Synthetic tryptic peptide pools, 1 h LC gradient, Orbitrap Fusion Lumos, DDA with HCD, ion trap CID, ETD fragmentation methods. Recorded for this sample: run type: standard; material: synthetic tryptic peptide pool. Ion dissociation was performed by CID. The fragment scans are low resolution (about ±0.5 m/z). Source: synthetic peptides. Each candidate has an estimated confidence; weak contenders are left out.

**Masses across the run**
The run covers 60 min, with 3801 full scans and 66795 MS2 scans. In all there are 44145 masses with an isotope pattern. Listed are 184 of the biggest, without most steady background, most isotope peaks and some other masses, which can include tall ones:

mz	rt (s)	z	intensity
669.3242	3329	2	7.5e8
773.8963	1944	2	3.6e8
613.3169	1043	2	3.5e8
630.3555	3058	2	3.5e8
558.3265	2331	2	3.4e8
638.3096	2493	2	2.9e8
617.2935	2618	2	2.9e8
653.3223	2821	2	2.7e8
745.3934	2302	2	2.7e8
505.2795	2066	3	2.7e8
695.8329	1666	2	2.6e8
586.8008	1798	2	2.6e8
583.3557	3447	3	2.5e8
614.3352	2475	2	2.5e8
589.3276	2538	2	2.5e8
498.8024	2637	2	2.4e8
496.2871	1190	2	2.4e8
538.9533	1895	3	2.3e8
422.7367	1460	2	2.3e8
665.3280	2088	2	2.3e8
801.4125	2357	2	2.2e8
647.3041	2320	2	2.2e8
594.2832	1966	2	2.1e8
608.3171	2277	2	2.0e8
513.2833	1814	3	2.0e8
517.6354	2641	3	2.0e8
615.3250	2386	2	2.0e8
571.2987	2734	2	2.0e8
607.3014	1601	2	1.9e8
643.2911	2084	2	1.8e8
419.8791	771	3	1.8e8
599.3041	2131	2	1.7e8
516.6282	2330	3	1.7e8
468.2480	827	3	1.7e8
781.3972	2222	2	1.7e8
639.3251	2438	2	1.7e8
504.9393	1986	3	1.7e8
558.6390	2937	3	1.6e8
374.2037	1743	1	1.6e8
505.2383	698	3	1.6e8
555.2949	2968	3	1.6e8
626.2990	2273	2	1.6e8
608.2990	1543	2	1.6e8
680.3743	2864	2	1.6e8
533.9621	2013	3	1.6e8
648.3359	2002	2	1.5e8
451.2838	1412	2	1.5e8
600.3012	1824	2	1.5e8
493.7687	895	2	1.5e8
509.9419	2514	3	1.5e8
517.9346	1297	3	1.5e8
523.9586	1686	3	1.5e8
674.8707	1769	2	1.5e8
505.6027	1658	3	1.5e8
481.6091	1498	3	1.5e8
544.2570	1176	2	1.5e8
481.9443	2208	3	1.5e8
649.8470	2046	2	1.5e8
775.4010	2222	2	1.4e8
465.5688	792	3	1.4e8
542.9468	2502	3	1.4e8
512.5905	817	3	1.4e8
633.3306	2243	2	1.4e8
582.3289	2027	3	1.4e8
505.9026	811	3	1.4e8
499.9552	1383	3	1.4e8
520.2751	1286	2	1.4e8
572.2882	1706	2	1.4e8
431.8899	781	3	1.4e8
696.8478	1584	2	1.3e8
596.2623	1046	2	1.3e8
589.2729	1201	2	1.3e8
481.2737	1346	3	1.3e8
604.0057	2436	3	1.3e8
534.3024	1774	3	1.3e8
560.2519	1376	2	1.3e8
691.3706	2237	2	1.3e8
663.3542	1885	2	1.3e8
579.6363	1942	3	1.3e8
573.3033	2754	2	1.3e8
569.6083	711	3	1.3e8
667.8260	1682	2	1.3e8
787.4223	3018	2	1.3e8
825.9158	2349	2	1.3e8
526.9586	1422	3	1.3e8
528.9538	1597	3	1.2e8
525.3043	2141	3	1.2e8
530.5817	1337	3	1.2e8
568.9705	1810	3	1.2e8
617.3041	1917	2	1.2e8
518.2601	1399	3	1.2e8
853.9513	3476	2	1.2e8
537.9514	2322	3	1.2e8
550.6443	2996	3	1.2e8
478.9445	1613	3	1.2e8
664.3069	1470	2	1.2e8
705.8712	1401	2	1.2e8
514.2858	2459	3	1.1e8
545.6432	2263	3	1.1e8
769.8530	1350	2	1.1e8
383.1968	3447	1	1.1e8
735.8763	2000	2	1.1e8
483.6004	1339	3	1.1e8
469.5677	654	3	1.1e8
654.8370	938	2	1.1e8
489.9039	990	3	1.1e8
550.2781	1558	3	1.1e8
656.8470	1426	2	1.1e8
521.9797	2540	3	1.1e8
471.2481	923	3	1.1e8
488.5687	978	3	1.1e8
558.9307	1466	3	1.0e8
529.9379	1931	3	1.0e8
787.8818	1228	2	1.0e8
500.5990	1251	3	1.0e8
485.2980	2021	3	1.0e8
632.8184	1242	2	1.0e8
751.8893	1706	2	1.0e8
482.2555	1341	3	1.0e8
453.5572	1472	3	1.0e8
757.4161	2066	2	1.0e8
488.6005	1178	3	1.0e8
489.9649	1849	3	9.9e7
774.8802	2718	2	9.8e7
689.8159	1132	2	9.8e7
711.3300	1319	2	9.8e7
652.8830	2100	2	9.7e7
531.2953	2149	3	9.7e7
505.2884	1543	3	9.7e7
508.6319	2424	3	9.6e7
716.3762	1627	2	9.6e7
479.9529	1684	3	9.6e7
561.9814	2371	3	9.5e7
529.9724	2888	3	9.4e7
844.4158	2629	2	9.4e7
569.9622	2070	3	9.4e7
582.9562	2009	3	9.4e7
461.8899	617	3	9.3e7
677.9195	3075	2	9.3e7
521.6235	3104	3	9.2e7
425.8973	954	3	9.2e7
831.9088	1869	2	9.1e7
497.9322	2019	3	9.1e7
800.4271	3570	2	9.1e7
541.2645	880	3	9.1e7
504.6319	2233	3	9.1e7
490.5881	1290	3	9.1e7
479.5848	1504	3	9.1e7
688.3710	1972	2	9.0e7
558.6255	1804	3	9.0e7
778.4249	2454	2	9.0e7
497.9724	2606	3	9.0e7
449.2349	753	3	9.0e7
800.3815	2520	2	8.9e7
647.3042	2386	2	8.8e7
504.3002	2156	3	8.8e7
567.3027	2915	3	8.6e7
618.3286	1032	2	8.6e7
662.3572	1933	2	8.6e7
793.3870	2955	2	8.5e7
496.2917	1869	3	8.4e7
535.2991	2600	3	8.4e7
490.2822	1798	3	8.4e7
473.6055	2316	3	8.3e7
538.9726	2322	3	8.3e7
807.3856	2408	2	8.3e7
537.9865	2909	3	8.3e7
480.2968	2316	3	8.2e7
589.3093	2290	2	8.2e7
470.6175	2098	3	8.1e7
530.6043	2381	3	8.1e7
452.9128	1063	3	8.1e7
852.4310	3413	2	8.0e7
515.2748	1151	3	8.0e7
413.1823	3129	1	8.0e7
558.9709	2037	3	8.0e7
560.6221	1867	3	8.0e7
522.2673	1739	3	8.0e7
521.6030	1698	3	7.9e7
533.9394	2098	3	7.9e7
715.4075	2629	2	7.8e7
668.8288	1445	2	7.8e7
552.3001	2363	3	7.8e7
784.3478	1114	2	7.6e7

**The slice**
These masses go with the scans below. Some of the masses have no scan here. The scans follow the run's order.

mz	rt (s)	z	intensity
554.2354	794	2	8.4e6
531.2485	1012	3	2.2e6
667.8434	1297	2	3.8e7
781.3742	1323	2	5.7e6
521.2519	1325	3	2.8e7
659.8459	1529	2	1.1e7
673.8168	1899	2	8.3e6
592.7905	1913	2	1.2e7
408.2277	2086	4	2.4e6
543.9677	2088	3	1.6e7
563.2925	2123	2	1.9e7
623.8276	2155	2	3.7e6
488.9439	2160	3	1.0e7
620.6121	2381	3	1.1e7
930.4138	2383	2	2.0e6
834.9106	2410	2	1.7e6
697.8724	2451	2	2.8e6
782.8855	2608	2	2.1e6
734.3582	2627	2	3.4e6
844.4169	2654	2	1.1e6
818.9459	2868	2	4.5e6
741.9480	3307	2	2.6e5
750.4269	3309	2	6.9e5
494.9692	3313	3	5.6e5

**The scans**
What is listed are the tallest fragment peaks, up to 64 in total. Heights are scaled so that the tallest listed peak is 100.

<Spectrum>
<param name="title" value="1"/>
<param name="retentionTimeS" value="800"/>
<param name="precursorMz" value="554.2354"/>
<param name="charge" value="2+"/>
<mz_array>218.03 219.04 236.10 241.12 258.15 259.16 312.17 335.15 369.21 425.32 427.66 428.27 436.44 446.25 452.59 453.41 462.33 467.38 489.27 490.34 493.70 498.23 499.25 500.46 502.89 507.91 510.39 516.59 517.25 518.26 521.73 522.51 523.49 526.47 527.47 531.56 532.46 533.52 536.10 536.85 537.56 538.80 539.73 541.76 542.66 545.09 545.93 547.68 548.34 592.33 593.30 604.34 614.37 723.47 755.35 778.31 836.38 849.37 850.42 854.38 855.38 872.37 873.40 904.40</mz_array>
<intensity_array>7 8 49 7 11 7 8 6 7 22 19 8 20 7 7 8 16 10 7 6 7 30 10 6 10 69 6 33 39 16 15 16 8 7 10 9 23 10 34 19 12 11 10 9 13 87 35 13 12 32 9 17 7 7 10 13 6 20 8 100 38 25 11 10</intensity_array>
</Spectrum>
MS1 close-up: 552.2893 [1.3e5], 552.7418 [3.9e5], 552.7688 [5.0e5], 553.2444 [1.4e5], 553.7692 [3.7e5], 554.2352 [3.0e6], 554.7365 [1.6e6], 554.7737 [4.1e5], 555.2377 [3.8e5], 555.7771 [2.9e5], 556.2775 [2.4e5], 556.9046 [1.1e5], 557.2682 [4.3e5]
Peptide call: EEAGEKEVC(+57.02)G
Probability correct: 99%
Assignments: 236.10 y2 | 335.15 y3 | 592.33 y5 | 778.31 y7 | 849.37 y8 | 425.32 y8(2+) | 872.37 b8 | 218.03 y2-18 | 446.25 y4-18 | 241.12 b2-18 | 312.17 b3-18 | 369.21 b4-18 | 498.23 b5-18 | 755.35 b7-18 | 854.38 b8-18 | 545.09 precursor-18(2+) | 499.25 b5-18 M+1 | 593.30 y5 M+1 | 850.42 y8 M+1 | 855.38 b8-18 M+1 | 873.40 b8 M+1

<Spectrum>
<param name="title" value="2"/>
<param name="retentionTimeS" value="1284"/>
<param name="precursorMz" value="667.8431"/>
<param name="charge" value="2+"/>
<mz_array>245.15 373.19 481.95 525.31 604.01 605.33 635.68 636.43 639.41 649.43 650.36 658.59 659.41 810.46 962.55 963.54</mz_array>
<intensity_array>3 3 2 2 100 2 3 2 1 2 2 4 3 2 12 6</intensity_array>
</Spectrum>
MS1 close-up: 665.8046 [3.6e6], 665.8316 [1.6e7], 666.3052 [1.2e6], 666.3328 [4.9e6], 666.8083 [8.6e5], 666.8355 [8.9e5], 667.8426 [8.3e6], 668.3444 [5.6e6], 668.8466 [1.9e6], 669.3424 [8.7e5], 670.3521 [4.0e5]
Peptide call: GAPM(+15.99)PPAATPPSPK
Probability correct: 90%
Assignments: 525.31 y5 | 962.55 y10 | 604.01 y12(2+) | 373.19 b4 | 810.46 b9 | 963.54 y10 M+1

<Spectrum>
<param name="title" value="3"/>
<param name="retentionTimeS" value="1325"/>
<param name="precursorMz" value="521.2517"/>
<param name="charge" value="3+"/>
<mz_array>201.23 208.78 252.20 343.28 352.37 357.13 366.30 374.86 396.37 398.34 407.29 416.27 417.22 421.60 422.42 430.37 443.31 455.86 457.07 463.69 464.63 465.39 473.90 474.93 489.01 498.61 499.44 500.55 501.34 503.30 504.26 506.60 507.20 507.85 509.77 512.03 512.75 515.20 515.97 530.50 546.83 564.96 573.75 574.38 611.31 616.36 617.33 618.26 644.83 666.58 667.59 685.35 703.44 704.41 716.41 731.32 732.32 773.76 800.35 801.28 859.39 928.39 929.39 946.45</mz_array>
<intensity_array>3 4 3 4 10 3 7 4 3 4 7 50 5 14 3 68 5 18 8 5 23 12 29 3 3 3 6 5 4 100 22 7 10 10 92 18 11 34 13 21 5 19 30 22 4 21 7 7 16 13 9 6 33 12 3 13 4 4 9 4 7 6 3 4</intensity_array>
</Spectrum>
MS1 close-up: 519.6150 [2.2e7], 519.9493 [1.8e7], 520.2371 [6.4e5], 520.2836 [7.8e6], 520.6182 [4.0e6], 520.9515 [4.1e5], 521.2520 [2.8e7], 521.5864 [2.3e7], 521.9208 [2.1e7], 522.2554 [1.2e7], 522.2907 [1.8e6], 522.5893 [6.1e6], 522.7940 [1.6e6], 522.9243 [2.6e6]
Peptide call: C(+57.02)RGEDLQSISPGSR
Probability correct: 99%
Assignments: 416.27 y4 | 208.78 y4(2+) | 503.30 y5 | 616.36 y6 | 703.44 y7 | 352.37 y7(2+) | 731.32 b6 | 366.30 b6(2+) | 859.39 b7 | 430.37 b7(2+) | 946.45 b8 | 473.90 b8(2+) | 573.75 b10(2+) | 398.34 y4-18 | 357.13 b3-17 | 928.39 b8-18 | 564.96 b10-18(2+) | 530.50 y10(2+) or b9(2+) | 515.20 precursor-18(3+) | 417.22 y4 M+1 | 504.26 y5 M+1 | 617.33 y6 M+1 | 704.41 y7 M+1 | 732.32 b6 M+1

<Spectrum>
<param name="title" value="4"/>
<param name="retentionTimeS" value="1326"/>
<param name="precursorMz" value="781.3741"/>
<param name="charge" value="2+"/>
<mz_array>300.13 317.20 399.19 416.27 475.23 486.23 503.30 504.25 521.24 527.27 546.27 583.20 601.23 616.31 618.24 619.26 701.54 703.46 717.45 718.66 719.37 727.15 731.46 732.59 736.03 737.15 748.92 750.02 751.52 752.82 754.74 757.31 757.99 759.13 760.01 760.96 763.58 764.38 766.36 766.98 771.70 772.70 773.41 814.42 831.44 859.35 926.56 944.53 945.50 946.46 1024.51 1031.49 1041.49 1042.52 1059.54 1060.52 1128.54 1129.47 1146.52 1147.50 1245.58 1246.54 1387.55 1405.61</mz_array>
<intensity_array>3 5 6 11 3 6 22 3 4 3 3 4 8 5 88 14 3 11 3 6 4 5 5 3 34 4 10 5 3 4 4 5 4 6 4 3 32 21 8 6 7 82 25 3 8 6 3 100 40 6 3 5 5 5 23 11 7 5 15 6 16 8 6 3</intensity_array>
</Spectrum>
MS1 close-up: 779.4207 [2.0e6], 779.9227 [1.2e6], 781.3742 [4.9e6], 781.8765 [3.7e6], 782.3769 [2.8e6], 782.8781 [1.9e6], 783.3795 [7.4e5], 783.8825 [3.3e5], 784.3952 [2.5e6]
The same neutral mass as scan 3, in a different charge state and at about the same time. The peaks in common include that scan's b6, b7, b8, y4, y6 and y7.
Peptide call: C(+57.02)RGEDLQSISPGSR
Probability correct: 99%
Assignments: 416.27 y4 | 616.31 y6 | 703.46 y7 | 831.44 y8 | 944.53 y9 | 1245.58 y12 | 701.54 y13(2+) | 317.20 b2 | 618.24 b5 | 731.46 b6 | 859.35 b7 | 946.46 b8 | 1146.52 b10 | 1387.55 b13 | 399.19 y4-17 | 814.42 y8-17 | 926.56 y9-18 | 300.13 b2-17 | 601.23 b5-17 | 1128.54 b10-18 | 475.23 a4 | 1031.49 a9 | 503.30 y5 or b4 | 1059.54 y10 or b9 | 772.70 precursor-18(2+) | 619.26 b5 M+1 | 732.59 b6 M+1 | 945.50 y9 M+1 | 1147.50 b10 M+1 | 1246.54 y12 M+1

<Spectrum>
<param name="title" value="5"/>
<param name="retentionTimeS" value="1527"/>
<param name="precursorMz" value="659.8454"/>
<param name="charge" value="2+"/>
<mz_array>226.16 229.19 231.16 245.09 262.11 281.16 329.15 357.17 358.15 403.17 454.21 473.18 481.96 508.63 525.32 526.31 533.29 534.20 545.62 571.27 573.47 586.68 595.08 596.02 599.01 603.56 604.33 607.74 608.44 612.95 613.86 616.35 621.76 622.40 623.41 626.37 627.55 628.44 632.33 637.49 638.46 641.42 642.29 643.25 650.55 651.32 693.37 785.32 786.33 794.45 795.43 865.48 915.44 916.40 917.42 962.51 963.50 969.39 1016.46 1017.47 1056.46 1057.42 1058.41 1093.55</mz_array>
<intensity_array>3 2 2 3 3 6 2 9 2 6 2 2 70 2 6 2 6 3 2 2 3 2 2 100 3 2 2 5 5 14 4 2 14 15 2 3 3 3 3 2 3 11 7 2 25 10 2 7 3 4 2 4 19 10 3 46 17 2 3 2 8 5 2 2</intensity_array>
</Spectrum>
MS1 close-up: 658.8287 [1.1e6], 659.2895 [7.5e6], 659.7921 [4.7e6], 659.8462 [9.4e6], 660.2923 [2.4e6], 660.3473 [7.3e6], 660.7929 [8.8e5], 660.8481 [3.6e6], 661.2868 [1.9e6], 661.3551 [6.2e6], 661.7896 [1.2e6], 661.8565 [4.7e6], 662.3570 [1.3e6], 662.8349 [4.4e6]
Compared with scan 2, this peptide measures about 16.00 Da lighter. Recurring here: that scan's y5 and y10. Moved by the same mass, divided by the ion's charge: scan 2's b4 to 357.17, b9 to 794.45, y12(2+) to 596.02.
Peptide call: GAPMPPAATPPSPK
Probability correct: 99%
Assignments: 525.32 y5 | 626.37 y6 | 865.48 y9 | 962.51 y10 | 481.96 y10(2+) | 1093.55 y11 | 596.02 y12(2+) | 357.17 b4 | 622.40 b7 | 693.37 b8 | 794.45 b9 | 608.44 y6-18 | 533.29 b6-18 | 604.33 b7-18 | 329.15 a4 | 358.15 b4 M+1 | 526.31 y5 M+1 | 623.41 b7 M+1 | 795.43 b9 M+1 | 963.50 y10 M+1

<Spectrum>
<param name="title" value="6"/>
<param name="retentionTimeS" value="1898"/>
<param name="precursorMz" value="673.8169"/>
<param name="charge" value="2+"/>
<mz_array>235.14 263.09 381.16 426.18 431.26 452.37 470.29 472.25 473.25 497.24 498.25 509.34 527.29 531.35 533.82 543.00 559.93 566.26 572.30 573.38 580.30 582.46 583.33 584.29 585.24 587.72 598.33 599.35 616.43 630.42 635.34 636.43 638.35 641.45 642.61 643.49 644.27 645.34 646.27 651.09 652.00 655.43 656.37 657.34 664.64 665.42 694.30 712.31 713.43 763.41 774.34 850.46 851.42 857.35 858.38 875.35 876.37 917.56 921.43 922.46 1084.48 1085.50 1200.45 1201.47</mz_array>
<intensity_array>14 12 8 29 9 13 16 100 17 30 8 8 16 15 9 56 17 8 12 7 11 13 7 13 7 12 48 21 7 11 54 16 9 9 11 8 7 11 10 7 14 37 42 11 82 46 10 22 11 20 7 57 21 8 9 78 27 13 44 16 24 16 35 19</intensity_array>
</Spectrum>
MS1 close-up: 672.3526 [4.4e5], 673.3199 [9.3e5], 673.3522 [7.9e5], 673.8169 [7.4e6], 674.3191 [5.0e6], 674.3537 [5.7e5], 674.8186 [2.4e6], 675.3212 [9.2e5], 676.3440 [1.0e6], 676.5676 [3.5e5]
Peptide call: DFYASQYPEVK
Probability correct: 99%
Assignments: 472.25 y4 | 635.34 y5 | 763.41 y6 | 850.46 y7 | 921.43 y8 | 543.00 y9(2+) | 616.43 y10(2+) | 263.09 b2 | 426.18 b3 | 497.24 b4 | 584.29 b5 | 712.31 b6 | 875.35 b7 | 1200.45 b10 | 566.26 b5-18 | 694.30 b6-18 | 857.35 b7-18 | 858.38 b7-17 | 235.14 a2 | 1084.48 y9 or b9-17 | 664.64 precursor-18(2+) | 473.25 y4 M+1 | 498.25 b4 M+1 | 636.43 y5 M+1 | 713.43 b6 M+1 | 851.42 y7 M+1 | 876.37 b7 M+1 | 922.46 y8 M+1 | 1201.47 b10 M+1

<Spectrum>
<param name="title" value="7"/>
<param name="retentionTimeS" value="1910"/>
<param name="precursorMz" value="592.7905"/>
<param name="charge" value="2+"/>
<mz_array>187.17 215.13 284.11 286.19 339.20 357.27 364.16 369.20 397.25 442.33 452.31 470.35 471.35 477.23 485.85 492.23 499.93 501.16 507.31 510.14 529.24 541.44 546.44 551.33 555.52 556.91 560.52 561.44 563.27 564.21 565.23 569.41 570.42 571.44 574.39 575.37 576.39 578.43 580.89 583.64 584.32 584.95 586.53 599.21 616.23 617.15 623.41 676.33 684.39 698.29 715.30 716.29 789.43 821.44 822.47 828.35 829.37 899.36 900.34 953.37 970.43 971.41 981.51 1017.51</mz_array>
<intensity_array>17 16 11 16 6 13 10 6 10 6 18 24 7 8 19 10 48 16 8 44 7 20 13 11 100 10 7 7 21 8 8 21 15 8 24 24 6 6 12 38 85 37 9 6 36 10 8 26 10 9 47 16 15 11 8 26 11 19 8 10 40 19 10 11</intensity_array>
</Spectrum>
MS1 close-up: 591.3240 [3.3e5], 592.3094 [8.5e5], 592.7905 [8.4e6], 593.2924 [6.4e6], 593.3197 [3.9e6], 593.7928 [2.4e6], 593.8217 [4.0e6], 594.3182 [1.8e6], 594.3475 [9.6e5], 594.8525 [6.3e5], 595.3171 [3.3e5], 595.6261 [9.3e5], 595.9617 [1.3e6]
Peptide call: TLAALVDHC(+57.02)QG
Probability correct: 99%
Assignments: 364.16 y3 | 501.16 y4 | 616.23 y5 | 715.30 y6 | 828.35 y7 | 899.36 y8 | 970.43 y9 | 485.85 y9(2+) | 215.13 b2 | 286.19 b3 | 357.27 b4 | 470.35 b5 | 569.41 b6 | 684.39 b7 | 821.44 b8 | 981.51 b9 | 555.52 b10(2+) | 599.21 y5-17 | 698.29 y6-17 | 953.37 y9-17 | 339.20 b4-18 | 452.31 b5-18 | 551.33 b6-18 | 187.17 a2 | 442.33 a5 | 583.64 precursor-18(2+) | 471.35 b5 M+1 | 617.15 y5 M+1 | 716.29 y6 M+1 | 829.37 y7 M+1 | 900.34 y8 M+1 | 971.41 y9 M+1

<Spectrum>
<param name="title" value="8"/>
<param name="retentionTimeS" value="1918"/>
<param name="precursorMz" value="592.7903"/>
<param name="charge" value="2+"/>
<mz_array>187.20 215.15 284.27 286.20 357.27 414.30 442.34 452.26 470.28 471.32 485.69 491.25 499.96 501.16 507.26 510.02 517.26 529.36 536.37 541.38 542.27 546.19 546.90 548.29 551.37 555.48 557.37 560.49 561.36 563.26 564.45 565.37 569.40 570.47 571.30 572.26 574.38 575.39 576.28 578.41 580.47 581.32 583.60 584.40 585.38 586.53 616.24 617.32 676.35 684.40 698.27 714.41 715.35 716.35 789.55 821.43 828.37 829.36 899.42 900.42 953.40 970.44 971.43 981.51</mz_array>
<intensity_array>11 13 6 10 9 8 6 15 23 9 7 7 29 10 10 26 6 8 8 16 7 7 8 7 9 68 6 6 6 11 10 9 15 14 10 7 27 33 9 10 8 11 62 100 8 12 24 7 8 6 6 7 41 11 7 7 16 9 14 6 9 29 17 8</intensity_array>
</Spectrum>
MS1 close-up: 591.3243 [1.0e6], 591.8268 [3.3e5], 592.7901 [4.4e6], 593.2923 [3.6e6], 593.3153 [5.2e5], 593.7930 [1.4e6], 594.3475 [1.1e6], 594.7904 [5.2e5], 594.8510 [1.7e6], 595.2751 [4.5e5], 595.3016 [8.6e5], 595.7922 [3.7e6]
Same precursor as scan 7 and at about the same time. Recurring here: that scan's b10(2+), y4, y5, y6, y7, y8, y9 and y9(2+).
Peptide call: TLAALVDHC(+57.02)QG
Probability correct: 99%
Assignments: 501.16 y4 | 616.24 y5 | 715.35 y6 | 828.37 y7 | 899.42 y8 | 970.44 y9 | 485.69 y9(2+) | 215.15 b2 | 286.20 b3 | 357.27 b4 | 470.28 b5 | 569.40 b6 | 684.40 b7 | 821.43 b8 | 981.51 b9 | 491.25 b9(2+) | 555.48 b10(2+) | 698.27 y6-17 | 452.26 b5-18 | 551.37 b6-18 | 187.20 a2 | 442.34 a5 | 541.38 a6 | 583.60 precursor-18(2+) | 471.32 b5 M+1 | 617.32 y5 M+1 | 716.35 y6 M+1 | 829.36 y7 M+1 | 900.42 y8 M+1 | 971.43 y9 M+1

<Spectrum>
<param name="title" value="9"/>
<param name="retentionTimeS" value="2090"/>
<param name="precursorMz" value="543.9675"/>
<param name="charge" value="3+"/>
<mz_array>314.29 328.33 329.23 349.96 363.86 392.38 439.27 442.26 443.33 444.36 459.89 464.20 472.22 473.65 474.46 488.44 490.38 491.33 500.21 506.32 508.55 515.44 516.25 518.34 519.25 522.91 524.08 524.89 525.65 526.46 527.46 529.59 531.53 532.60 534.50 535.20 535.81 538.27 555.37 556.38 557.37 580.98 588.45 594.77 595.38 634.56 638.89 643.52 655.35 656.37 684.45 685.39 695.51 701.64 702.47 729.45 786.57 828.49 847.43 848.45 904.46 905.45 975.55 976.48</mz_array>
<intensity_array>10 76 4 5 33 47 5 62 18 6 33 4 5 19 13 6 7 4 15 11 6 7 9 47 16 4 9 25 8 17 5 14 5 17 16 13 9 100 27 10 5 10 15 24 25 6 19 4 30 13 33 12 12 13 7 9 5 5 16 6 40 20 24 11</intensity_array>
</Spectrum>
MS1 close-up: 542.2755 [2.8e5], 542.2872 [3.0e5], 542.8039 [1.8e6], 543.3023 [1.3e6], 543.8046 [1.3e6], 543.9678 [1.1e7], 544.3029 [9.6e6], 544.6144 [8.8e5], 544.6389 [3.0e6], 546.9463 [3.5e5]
Peptide call: RTFLHAGYELPGIR
Probability correct: 99%
Assignments: 442.26 y4 | 555.37 y5 | 684.45 y6 | 847.43 y7 | 904.46 y8 | 975.55 y9 | 488.44 y9(2+) | 518.34 b4 | 655.35 b5 | 328.33 b5(2+) | 363.86 b6(2+) | 392.38 b7(2+) | 473.65 b8(2+) | 594.77 b10(2+) | 643.52 b11(2+) | 500.21 b4-18 | 443.33 y4 M+1 | 519.25 b4 M+1 | 556.38 y5 M+1 | 656.37 b5 M+1 | 685.39 y6 M+1 | 848.45 y7 M+1 | 905.45 y8 M+1 | 976.48 y9 M+1

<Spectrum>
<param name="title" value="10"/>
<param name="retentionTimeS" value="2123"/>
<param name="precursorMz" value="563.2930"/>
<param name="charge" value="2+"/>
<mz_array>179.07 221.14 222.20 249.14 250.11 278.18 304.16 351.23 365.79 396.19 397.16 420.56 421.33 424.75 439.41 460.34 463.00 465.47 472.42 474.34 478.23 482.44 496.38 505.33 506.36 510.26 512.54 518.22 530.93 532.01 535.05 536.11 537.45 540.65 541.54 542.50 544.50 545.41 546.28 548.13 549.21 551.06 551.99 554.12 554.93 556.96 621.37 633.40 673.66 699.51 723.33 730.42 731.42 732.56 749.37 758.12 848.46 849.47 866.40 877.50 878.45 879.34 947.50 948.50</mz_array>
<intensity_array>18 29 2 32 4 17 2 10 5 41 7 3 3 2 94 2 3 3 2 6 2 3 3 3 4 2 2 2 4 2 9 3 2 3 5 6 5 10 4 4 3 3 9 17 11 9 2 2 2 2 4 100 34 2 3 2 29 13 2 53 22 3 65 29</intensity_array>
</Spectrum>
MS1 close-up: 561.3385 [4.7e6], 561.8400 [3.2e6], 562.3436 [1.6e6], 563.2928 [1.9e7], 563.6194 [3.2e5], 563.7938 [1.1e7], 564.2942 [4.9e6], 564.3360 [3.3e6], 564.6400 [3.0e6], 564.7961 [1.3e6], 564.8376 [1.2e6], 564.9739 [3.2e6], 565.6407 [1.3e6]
Peptide call: TFFPQKVVC(+57.02)
Probability correct: 99%
Assignments: 179.07 y1 | 278.18 y2 | 505.33 y4 | 633.40 y5 | 730.42 y6 | 365.79 y6(2+) | 877.50 y7 | 439.41 y7(2+) | 249.14 b2 | 396.19 b3 | 621.37 b5 | 749.37 b6 | 848.46 b7 | 947.50 b8 | 221.14 a2 | 554.12 precursor-18(2+) | 397.16 b3 M+1 | 731.42 y6 M+1 | 849.47 b7 M+1 | 878.45 y7 M+1 | 948.50 b8 M+1

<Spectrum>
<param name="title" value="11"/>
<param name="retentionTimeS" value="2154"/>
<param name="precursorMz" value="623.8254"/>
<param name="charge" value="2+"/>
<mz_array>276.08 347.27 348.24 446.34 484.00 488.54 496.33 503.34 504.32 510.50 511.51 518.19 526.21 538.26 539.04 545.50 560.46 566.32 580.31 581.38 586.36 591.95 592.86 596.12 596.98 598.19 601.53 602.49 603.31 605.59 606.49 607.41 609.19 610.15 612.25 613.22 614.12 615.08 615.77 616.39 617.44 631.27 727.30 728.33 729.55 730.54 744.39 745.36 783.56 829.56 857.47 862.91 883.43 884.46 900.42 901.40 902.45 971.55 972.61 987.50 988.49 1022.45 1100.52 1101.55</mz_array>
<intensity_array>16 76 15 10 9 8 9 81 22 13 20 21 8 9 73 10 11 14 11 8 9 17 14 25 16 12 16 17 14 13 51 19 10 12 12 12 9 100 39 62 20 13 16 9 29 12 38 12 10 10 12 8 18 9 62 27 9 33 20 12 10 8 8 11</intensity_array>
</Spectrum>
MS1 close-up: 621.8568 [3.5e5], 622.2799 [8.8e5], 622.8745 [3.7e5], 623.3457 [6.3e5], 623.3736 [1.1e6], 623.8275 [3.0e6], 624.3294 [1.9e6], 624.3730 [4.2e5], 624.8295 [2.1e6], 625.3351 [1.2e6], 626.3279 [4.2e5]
Peptide call: SGMNLLQIQDK
Probability correct: 99%
Assignments: 503.34 y4 | 631.27 y5 | 971.55 y8 | 580.31 y10(2+) | 276.08 b3 | 616.39 b6 | 1100.52 b10 | 744.39 y6 or b7 | 857.47 y7 or b8 | 615.08 precursor-18(2+) | 615.77 precursor-17(2+) | 504.32 y4 M+1 | 617.44 b6 M+1 | 972.61 y8 M+1

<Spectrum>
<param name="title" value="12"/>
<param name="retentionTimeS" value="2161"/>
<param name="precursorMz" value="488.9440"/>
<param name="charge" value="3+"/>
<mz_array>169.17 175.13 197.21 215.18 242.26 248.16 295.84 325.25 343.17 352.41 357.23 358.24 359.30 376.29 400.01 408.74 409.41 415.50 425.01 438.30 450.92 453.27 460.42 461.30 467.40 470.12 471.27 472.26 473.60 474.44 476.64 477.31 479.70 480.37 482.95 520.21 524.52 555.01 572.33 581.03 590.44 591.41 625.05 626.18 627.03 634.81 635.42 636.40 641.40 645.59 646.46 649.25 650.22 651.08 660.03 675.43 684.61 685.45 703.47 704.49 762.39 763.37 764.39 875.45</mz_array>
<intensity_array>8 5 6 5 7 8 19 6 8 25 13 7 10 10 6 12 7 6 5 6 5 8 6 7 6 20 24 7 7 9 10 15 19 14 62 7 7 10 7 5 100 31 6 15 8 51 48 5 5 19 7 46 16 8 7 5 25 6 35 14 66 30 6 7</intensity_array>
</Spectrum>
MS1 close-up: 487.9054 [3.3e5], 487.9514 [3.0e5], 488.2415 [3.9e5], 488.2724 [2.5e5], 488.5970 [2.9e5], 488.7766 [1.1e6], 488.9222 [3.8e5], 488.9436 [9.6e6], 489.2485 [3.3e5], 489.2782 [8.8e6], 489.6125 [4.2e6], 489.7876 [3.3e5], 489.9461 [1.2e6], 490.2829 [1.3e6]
Peptide call: PVC(+57.02)YEIITLKTK
Probability correct: 99%
Assignments: 248.16 y2 | 376.29 y3 | 590.44 y5 | 295.84 y5(2+) | 703.47 y6 | 352.41 y6(2+) | 408.74 y7(2+) | 555.01 y9(2+) | 634.81 y10(2+) | 684.61 y11(2+) | 197.21 b2 | 357.23 b3 | 520.21 b4 | 649.25 b5 | 762.39 b6 | 875.45 b7 | 438.30 b7(2+) | 660.03 b11(2+) | 359.30 y3-17 | 471.27 y4-18 | 169.17 a2 | 482.95 precursor-18(3+) | 472.26 y4-18 M+1 | 591.41 y5 M+1 | 650.22 b5 M+1 | 704.49 y6 M+1 | 763.37 b6 M+1

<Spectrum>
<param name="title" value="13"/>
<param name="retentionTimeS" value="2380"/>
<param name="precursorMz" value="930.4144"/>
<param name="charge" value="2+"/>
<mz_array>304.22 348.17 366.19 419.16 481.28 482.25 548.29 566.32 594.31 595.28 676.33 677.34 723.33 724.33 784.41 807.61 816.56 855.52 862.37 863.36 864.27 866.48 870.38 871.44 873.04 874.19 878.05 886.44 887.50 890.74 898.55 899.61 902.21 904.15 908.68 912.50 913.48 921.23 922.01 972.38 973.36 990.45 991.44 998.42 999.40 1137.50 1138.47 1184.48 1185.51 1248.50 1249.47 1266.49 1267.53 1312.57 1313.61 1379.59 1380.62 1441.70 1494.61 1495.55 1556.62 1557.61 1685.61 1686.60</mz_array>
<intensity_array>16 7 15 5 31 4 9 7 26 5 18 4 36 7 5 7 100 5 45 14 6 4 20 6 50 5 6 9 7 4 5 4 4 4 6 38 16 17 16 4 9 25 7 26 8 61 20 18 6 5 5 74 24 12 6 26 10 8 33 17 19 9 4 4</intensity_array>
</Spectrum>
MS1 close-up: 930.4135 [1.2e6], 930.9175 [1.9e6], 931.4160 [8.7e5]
Peptide call: DIHDIEFQWQEDER
Probability correct: 99%
Assignments: 304.22 y2 | 419.16 y3 | 548.29 y4 | 676.33 y5 | 862.37 y6 | 990.45 y7 | 1137.50 y8 | 1266.49 y9 | 1379.59 y10 | 1494.61 y11 | 816.56 y12(2+) | 873.04 y13(2+) | 366.19 b3 | 481.28 b4 | 594.31 b5 | 723.33 b6 | 870.38 b7 | 998.42 b8 | 1184.48 b9 | 1312.57 b10 | 1441.70 b11 | 1556.62 b12 | 1685.61 b13 | 972.38 y7-18 | 973.36 y7-17 | 1248.50 y9-18 | 1249.47 y9-17 | 348.17 b3-18 | 566.32 a5 | 921.23 precursor-18(2+) | 482.25 b4 M+1 | 595.28 b5 M+1 | 677.34 y5 M+1 | 724.33 b6 M+1 | 863.36 y6 M+1 | 871.44 b7 M+1 | 991.44 y7 M+1 | 999.40 b8 M+1 | 1138.47 y8 M+1 | 1185.51 b9 M+1 | 1267.53 y9 M+1 | 1313.61 b10 M+1 | 1380.62 y10 M+1 | 1495.55 y11 M+1 | 1557.61 b12 M+1 | 1686.60 b13 M+1

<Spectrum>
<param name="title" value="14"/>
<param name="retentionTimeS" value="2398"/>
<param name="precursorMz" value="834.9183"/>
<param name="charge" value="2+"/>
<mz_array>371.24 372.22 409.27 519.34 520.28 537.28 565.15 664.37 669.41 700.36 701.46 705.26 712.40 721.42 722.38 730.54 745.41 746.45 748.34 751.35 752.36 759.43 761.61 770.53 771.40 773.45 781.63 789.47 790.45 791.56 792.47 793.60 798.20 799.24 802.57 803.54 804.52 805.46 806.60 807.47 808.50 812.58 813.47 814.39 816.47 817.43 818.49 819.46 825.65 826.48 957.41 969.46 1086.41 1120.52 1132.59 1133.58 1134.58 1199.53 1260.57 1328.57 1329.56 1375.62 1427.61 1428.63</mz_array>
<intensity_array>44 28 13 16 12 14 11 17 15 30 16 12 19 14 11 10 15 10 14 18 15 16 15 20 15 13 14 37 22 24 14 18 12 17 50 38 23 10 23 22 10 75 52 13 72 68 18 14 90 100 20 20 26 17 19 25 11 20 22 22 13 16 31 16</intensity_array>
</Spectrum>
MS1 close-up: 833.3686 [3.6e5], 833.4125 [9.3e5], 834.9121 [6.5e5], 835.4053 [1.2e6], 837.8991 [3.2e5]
Peptide call: LQVELEQEYQDKF
Probability correct: 90%
Assignments: 409.27 y3 | 537.28 y4 | 700.36 y5 | 957.41 y7 | 1086.41 y8 | 1199.53 y9 | 1328.57 y10 | 1427.61 y11 | 712.40 b6 | 969.46 b8 | 1132.59 b9 | 1260.57 b10 | 1375.62 b11 | 825.65 precursor-18(2+) | 701.46 y5 M+1 | 1329.56 y10 M+1 | 1428.63 y11 M+1

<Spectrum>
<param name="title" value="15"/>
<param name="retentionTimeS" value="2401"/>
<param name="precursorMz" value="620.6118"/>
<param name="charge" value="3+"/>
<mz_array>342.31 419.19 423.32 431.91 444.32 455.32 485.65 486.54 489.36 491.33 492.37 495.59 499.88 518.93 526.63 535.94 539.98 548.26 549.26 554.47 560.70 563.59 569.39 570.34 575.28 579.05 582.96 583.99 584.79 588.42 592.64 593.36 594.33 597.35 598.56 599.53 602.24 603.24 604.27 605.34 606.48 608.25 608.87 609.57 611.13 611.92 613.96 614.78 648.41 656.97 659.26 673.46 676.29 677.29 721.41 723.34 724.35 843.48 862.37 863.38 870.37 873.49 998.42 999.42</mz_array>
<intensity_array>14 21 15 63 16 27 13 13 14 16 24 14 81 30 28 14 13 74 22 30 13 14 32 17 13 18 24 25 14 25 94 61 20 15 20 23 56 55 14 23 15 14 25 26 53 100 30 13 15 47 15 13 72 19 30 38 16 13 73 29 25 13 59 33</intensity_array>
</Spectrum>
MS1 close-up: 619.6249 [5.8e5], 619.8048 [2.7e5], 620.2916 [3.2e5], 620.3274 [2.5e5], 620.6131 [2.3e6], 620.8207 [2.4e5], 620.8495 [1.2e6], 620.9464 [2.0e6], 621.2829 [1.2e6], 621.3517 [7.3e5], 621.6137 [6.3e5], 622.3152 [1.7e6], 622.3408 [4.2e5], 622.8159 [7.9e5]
The same neutral mass as scan 13, at another charge and at about the same time. Shared peaks include that scan's b6, b7, b8, y3, y4, y5 and y6.
Peptide call: DIHDIEFQWQEDER
Probability correct: 99%
Assignments: 419.19 y3 | 548.26 y4 | 676.29 y5 | 862.37 y6 | 431.91 y6(2+) | 569.39 y8(2+) | 723.34 b6 | 870.37 b7 | 998.42 b8 | 499.88 b8(2+) | 592.64 b9(2+) | 656.97 b10(2+) | 721.41 b11(2+) | 843.48 b13(2+) | 659.26 y5-17 | 549.26 y4 M+1 | 677.29 y5 M+1 | 724.35 b6 M+1 | 863.38 y6 M+1 | 999.42 b8 M+1

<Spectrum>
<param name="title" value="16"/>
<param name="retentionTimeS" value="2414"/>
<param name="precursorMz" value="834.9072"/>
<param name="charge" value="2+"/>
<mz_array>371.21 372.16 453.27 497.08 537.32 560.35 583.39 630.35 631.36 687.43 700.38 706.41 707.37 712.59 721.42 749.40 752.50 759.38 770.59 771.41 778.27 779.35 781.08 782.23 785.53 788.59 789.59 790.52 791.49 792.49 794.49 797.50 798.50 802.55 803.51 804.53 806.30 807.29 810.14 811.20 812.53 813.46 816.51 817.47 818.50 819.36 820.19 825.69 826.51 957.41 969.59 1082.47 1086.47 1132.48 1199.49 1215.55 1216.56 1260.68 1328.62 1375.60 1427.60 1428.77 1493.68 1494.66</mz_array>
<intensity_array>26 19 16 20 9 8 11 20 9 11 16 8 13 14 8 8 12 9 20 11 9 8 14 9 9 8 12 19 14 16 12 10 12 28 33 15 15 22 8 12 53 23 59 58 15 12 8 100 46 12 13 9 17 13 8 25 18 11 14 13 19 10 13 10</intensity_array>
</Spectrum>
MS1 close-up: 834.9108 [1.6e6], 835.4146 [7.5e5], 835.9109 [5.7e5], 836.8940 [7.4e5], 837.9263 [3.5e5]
The same precursor as scan 14 and at about the same time. The peaks in common include scan 14's b11, y4, y5, y7, y8, y9, y10 and y11.
Peptide call: LQVELEQEYQDKF
Probability correct: 99%
Assignments: 537.32 y4 | 700.38 y5 | 957.41 y7 | 1086.47 y8 | 1199.49 y9 | 1328.62 y10 | 1427.60 y11 | 583.39 b5 | 969.59 b8 | 1132.48 b9 | 1260.68 b10 | 1375.60 b11 | 453.27 b4-17 | 825.69 precursor-18(2+) | 1428.77 y11 M+1

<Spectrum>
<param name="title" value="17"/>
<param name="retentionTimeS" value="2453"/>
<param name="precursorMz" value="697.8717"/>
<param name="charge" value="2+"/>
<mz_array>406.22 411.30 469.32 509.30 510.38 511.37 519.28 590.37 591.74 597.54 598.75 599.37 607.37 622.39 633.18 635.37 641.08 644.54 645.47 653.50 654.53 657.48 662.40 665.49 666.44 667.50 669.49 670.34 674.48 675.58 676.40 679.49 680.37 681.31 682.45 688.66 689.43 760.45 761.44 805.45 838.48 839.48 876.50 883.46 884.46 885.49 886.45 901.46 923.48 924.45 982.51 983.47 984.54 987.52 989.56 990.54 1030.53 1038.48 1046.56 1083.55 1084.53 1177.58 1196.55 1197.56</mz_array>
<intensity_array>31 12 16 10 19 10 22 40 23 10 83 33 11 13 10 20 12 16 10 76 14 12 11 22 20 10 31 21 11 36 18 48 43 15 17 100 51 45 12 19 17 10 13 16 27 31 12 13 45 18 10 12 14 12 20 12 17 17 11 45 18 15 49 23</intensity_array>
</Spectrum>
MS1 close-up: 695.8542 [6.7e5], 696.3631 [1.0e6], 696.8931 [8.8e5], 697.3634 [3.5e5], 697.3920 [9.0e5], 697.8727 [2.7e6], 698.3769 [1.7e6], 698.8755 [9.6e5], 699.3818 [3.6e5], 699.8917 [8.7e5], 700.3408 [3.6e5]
Peptide call: VVLC(+57.02)YGIALGSDK
Probability correct: 99%
Assignments: 406.22 y4 | 519.28 y5 | 590.37 y6 | 760.45 y8 | 923.48 y9 | 1083.55 y10 | 1196.55 y11 | 598.75 y11(2+) | 635.37 b5 | 805.45 b7 | 876.50 b8 | 989.56 b9 | 1046.56 b10 | 607.37 a5 | 688.66 precursor-18(2+) | 761.44 y8 M+1 | 924.45 y9 M+1 | 990.54 b9 M+1 | 1084.53 y10 M+1 | 1197.56 y11 M+1

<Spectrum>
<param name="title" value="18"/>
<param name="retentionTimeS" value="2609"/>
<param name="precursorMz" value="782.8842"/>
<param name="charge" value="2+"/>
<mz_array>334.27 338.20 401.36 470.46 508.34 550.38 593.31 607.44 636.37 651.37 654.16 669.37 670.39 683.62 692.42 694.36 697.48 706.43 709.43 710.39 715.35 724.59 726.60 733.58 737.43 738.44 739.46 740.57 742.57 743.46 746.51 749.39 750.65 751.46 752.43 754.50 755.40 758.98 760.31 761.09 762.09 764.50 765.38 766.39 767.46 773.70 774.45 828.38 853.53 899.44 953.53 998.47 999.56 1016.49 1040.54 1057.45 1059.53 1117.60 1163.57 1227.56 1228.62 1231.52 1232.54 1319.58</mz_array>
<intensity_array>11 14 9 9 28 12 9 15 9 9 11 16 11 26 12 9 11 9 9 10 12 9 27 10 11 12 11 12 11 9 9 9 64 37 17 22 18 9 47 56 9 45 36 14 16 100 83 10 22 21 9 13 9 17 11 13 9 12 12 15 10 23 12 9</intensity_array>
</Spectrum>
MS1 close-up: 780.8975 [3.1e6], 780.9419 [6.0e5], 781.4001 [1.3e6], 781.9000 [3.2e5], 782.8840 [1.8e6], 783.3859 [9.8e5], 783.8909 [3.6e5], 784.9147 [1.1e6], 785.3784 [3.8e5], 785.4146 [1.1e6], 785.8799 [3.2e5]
Peptide call: FWNTYM(+15.99)VVYVAR
Probability correct: 99%
Assignments: 508.34 y4 | 607.44 y5 | 706.43 y6 | 853.53 y7 | 1016.49 y8 | 1117.60 y9 | 1231.52 y10 | 709.43 y11(2+) | 334.27 b2 | 1057.45 b8 | 1319.58 b10 | 694.36 b5-18 | 1040.54 b8-17 | 773.70 precursor-18(2+) | 1232.54 y10 M+1

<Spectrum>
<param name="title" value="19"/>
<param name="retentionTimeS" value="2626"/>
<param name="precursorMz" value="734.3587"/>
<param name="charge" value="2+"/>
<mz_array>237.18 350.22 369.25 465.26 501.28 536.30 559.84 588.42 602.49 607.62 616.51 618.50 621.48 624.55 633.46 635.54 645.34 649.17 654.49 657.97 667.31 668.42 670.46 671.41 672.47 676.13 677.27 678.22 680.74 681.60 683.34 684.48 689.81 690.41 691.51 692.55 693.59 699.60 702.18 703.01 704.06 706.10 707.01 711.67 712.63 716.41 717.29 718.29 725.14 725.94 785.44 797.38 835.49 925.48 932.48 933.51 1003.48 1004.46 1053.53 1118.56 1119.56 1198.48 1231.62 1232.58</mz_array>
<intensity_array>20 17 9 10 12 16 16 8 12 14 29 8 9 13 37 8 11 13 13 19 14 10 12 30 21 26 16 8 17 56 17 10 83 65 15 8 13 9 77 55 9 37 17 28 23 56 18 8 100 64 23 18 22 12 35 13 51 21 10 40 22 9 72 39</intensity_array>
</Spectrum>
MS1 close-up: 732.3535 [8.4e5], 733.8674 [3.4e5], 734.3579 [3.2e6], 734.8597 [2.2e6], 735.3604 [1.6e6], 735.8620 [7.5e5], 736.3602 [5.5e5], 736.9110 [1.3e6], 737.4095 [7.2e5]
Peptide call: LRAC(+57.02)GLNFADLM(+15.99)A
Probability correct: 99%
Assignments: 237.18 y2 | 350.22 y3 | 465.26 y4 | 536.30 y5 | 683.34 y6 | 797.38 y7 | 1198.48 y11 | 501.28 b4 | 671.41 b6 | 785.44 b7 | 932.48 b8 | 1003.48 b9 | 1118.56 b10 | 1231.62 b11 | 616.51 b11(2+) | 689.81 b12(2+) | 725.14 precursor-18(2+) | 933.51 b8 M+1 | 1004.46 b9 M+1 | 1119.56 b10 M+1 | 1232.58 b11 M+1

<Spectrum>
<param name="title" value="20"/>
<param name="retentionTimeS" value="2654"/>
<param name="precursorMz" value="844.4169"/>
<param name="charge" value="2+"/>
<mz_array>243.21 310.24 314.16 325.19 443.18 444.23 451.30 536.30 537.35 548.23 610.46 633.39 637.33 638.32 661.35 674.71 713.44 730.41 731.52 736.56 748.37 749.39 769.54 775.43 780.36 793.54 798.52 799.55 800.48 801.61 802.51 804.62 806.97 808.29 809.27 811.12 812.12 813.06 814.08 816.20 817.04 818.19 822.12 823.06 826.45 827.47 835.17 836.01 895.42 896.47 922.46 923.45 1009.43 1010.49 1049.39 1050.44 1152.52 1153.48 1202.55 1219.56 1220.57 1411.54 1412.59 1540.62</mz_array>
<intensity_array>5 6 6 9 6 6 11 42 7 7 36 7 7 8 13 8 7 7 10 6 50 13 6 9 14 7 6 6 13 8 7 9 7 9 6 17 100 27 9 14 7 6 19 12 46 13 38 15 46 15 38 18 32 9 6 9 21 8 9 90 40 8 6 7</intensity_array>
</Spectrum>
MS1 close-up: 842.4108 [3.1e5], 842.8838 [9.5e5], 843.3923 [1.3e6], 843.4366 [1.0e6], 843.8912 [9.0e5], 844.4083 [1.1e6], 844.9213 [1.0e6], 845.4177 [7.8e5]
Peptide call: EPLEPLNFPDPEYK
Probability correct: 99%
Assignments: 310.24 y2 | 536.30 y4 | 748.37 y6 | 895.42 y7 | 1009.43 y8 | 1219.56 y10 | 610.46 y10(2+) | 674.71 y11(2+) | 731.52 y12(2+) | 780.36 y13(2+) | 793.54 b7 | 1152.52 b10 | 633.39 y5-18 | 730.41 y6-18 | 1202.55 y10-17 | 1540.62 y13-18 | 451.30 b4-18 | 548.23 b5-18 | 661.35 b6-18 | 775.43 b7-18 | 922.46 b8-18 | 835.17 precursor-18(2+) | 537.35 y4 M+1 | 749.39 y6 M+1 | 896.47 y7 M+1 | 1010.49 y8 M+1 | 1153.48 b10 M+1 | 1220.57 y10 M+1

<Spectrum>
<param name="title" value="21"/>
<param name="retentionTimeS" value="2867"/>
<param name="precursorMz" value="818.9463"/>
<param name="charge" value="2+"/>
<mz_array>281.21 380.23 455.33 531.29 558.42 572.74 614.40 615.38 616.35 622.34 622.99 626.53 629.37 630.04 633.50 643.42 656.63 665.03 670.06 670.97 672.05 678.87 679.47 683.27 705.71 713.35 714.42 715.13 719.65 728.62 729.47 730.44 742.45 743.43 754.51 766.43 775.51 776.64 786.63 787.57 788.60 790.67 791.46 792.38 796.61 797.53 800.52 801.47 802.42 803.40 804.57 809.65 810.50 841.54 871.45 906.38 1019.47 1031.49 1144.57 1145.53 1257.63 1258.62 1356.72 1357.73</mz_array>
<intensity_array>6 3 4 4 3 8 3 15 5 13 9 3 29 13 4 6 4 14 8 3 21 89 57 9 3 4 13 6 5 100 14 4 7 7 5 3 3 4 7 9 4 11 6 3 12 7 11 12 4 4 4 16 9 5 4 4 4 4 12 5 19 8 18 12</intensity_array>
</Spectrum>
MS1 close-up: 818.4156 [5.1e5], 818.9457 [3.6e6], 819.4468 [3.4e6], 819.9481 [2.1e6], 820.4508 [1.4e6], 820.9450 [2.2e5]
Peptide call: LVELC(+57.02)KQC(+57.02)LLVVY
Probability correct: 99%
Assignments: 281.21 y2 | 380.23 y3 | 766.43 y6 | 455.33 b4 | 615.38 b5 | 871.45 b7 | 1031.49 b8 | 1144.57 b9 | 572.74 b9(2+) | 1257.63 b10 | 629.37 b10(2+) | 1356.72 b11 | 678.87 b11(2+) | 728.62 b12(2+) | 616.35 b5 M+1 | 1145.53 b9 M+1 | 1258.62 b10 M+1 | 1357.73 b11 M+1

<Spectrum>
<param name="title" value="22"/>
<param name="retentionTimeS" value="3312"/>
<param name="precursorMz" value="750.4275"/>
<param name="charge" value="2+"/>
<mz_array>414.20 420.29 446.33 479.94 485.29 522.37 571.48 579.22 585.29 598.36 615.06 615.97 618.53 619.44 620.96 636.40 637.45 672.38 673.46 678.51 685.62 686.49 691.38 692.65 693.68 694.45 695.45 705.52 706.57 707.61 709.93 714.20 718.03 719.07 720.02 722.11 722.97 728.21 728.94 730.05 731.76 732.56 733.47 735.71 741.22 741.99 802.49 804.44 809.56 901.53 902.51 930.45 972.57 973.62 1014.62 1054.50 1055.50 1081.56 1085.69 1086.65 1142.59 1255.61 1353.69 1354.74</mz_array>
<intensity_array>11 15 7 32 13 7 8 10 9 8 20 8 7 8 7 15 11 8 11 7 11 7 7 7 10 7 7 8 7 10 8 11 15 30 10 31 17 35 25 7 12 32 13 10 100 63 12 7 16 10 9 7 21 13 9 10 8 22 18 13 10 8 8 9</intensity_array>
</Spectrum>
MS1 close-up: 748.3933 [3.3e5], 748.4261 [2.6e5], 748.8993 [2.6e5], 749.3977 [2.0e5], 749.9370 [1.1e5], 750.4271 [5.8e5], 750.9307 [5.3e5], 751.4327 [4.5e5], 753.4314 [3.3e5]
Peptide call: not identified

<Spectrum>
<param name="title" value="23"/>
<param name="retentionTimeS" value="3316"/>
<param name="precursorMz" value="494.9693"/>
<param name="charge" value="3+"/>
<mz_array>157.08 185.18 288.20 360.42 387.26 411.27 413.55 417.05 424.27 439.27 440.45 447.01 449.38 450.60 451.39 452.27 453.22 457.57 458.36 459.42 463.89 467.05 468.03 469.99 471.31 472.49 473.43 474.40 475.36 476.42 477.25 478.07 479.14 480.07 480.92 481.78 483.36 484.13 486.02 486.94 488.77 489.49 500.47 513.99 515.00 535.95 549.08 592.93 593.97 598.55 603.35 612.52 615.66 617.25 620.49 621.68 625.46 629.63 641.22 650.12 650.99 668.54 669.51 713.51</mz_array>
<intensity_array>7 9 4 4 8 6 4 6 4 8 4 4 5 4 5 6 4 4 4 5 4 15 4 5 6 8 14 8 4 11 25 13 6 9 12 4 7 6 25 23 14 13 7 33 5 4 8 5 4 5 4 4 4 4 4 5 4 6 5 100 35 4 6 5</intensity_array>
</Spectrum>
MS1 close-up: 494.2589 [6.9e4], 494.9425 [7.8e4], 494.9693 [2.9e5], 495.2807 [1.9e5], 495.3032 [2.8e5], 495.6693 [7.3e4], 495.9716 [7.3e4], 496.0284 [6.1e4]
Peptide call: AIDLKAELELVLR
Probability correct: 99%
Assignments: 288.20 y2 | 387.26 y3 | 500.47 y4 | 650.12 y11(2+) | 185.18 b2

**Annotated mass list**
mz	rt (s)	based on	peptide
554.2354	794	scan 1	EEAGEKEVC(+57.02)G
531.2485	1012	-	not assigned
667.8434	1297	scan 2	GAPM(+15.99)PPAATPPSPK
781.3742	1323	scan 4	C(+57.02)RGEDLQSISPGSR
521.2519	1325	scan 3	C(+57.02)RGEDLQSISPGSR
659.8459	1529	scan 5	GAPMPPAATPPSPK
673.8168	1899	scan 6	DFYASQYPEVK
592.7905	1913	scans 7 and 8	TLAALVDHC(+57.02)QG
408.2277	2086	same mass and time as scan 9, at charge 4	RTFLHAGYELPGIR
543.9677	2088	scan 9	RTFLHAGYELPGIR
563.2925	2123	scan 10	TFFPQKVVC(+57.02)
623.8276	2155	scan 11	SGMNLLQIQDK
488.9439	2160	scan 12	PVC(+57.02)YEIITLKTK
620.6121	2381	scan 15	DIHDIEFQWQEDER
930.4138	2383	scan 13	DIHDIEFQWQEDER
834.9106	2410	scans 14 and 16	LQVELEQEYQDKF
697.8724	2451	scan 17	VVLC(+57.02)YGIALGSDK
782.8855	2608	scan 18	FWNTYM(+15.99)VVYVAR
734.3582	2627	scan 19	LRAC(+57.02)GLNFADLM(+15.99)A
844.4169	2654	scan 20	EPLEPLNFPDPEYK
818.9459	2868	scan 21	LVELC(+57.02)KQC(+57.02)LLVVY
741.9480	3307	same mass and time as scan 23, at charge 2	AIDLKAELELVLR
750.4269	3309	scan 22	not assigned
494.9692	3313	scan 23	AIDLKAELELVLR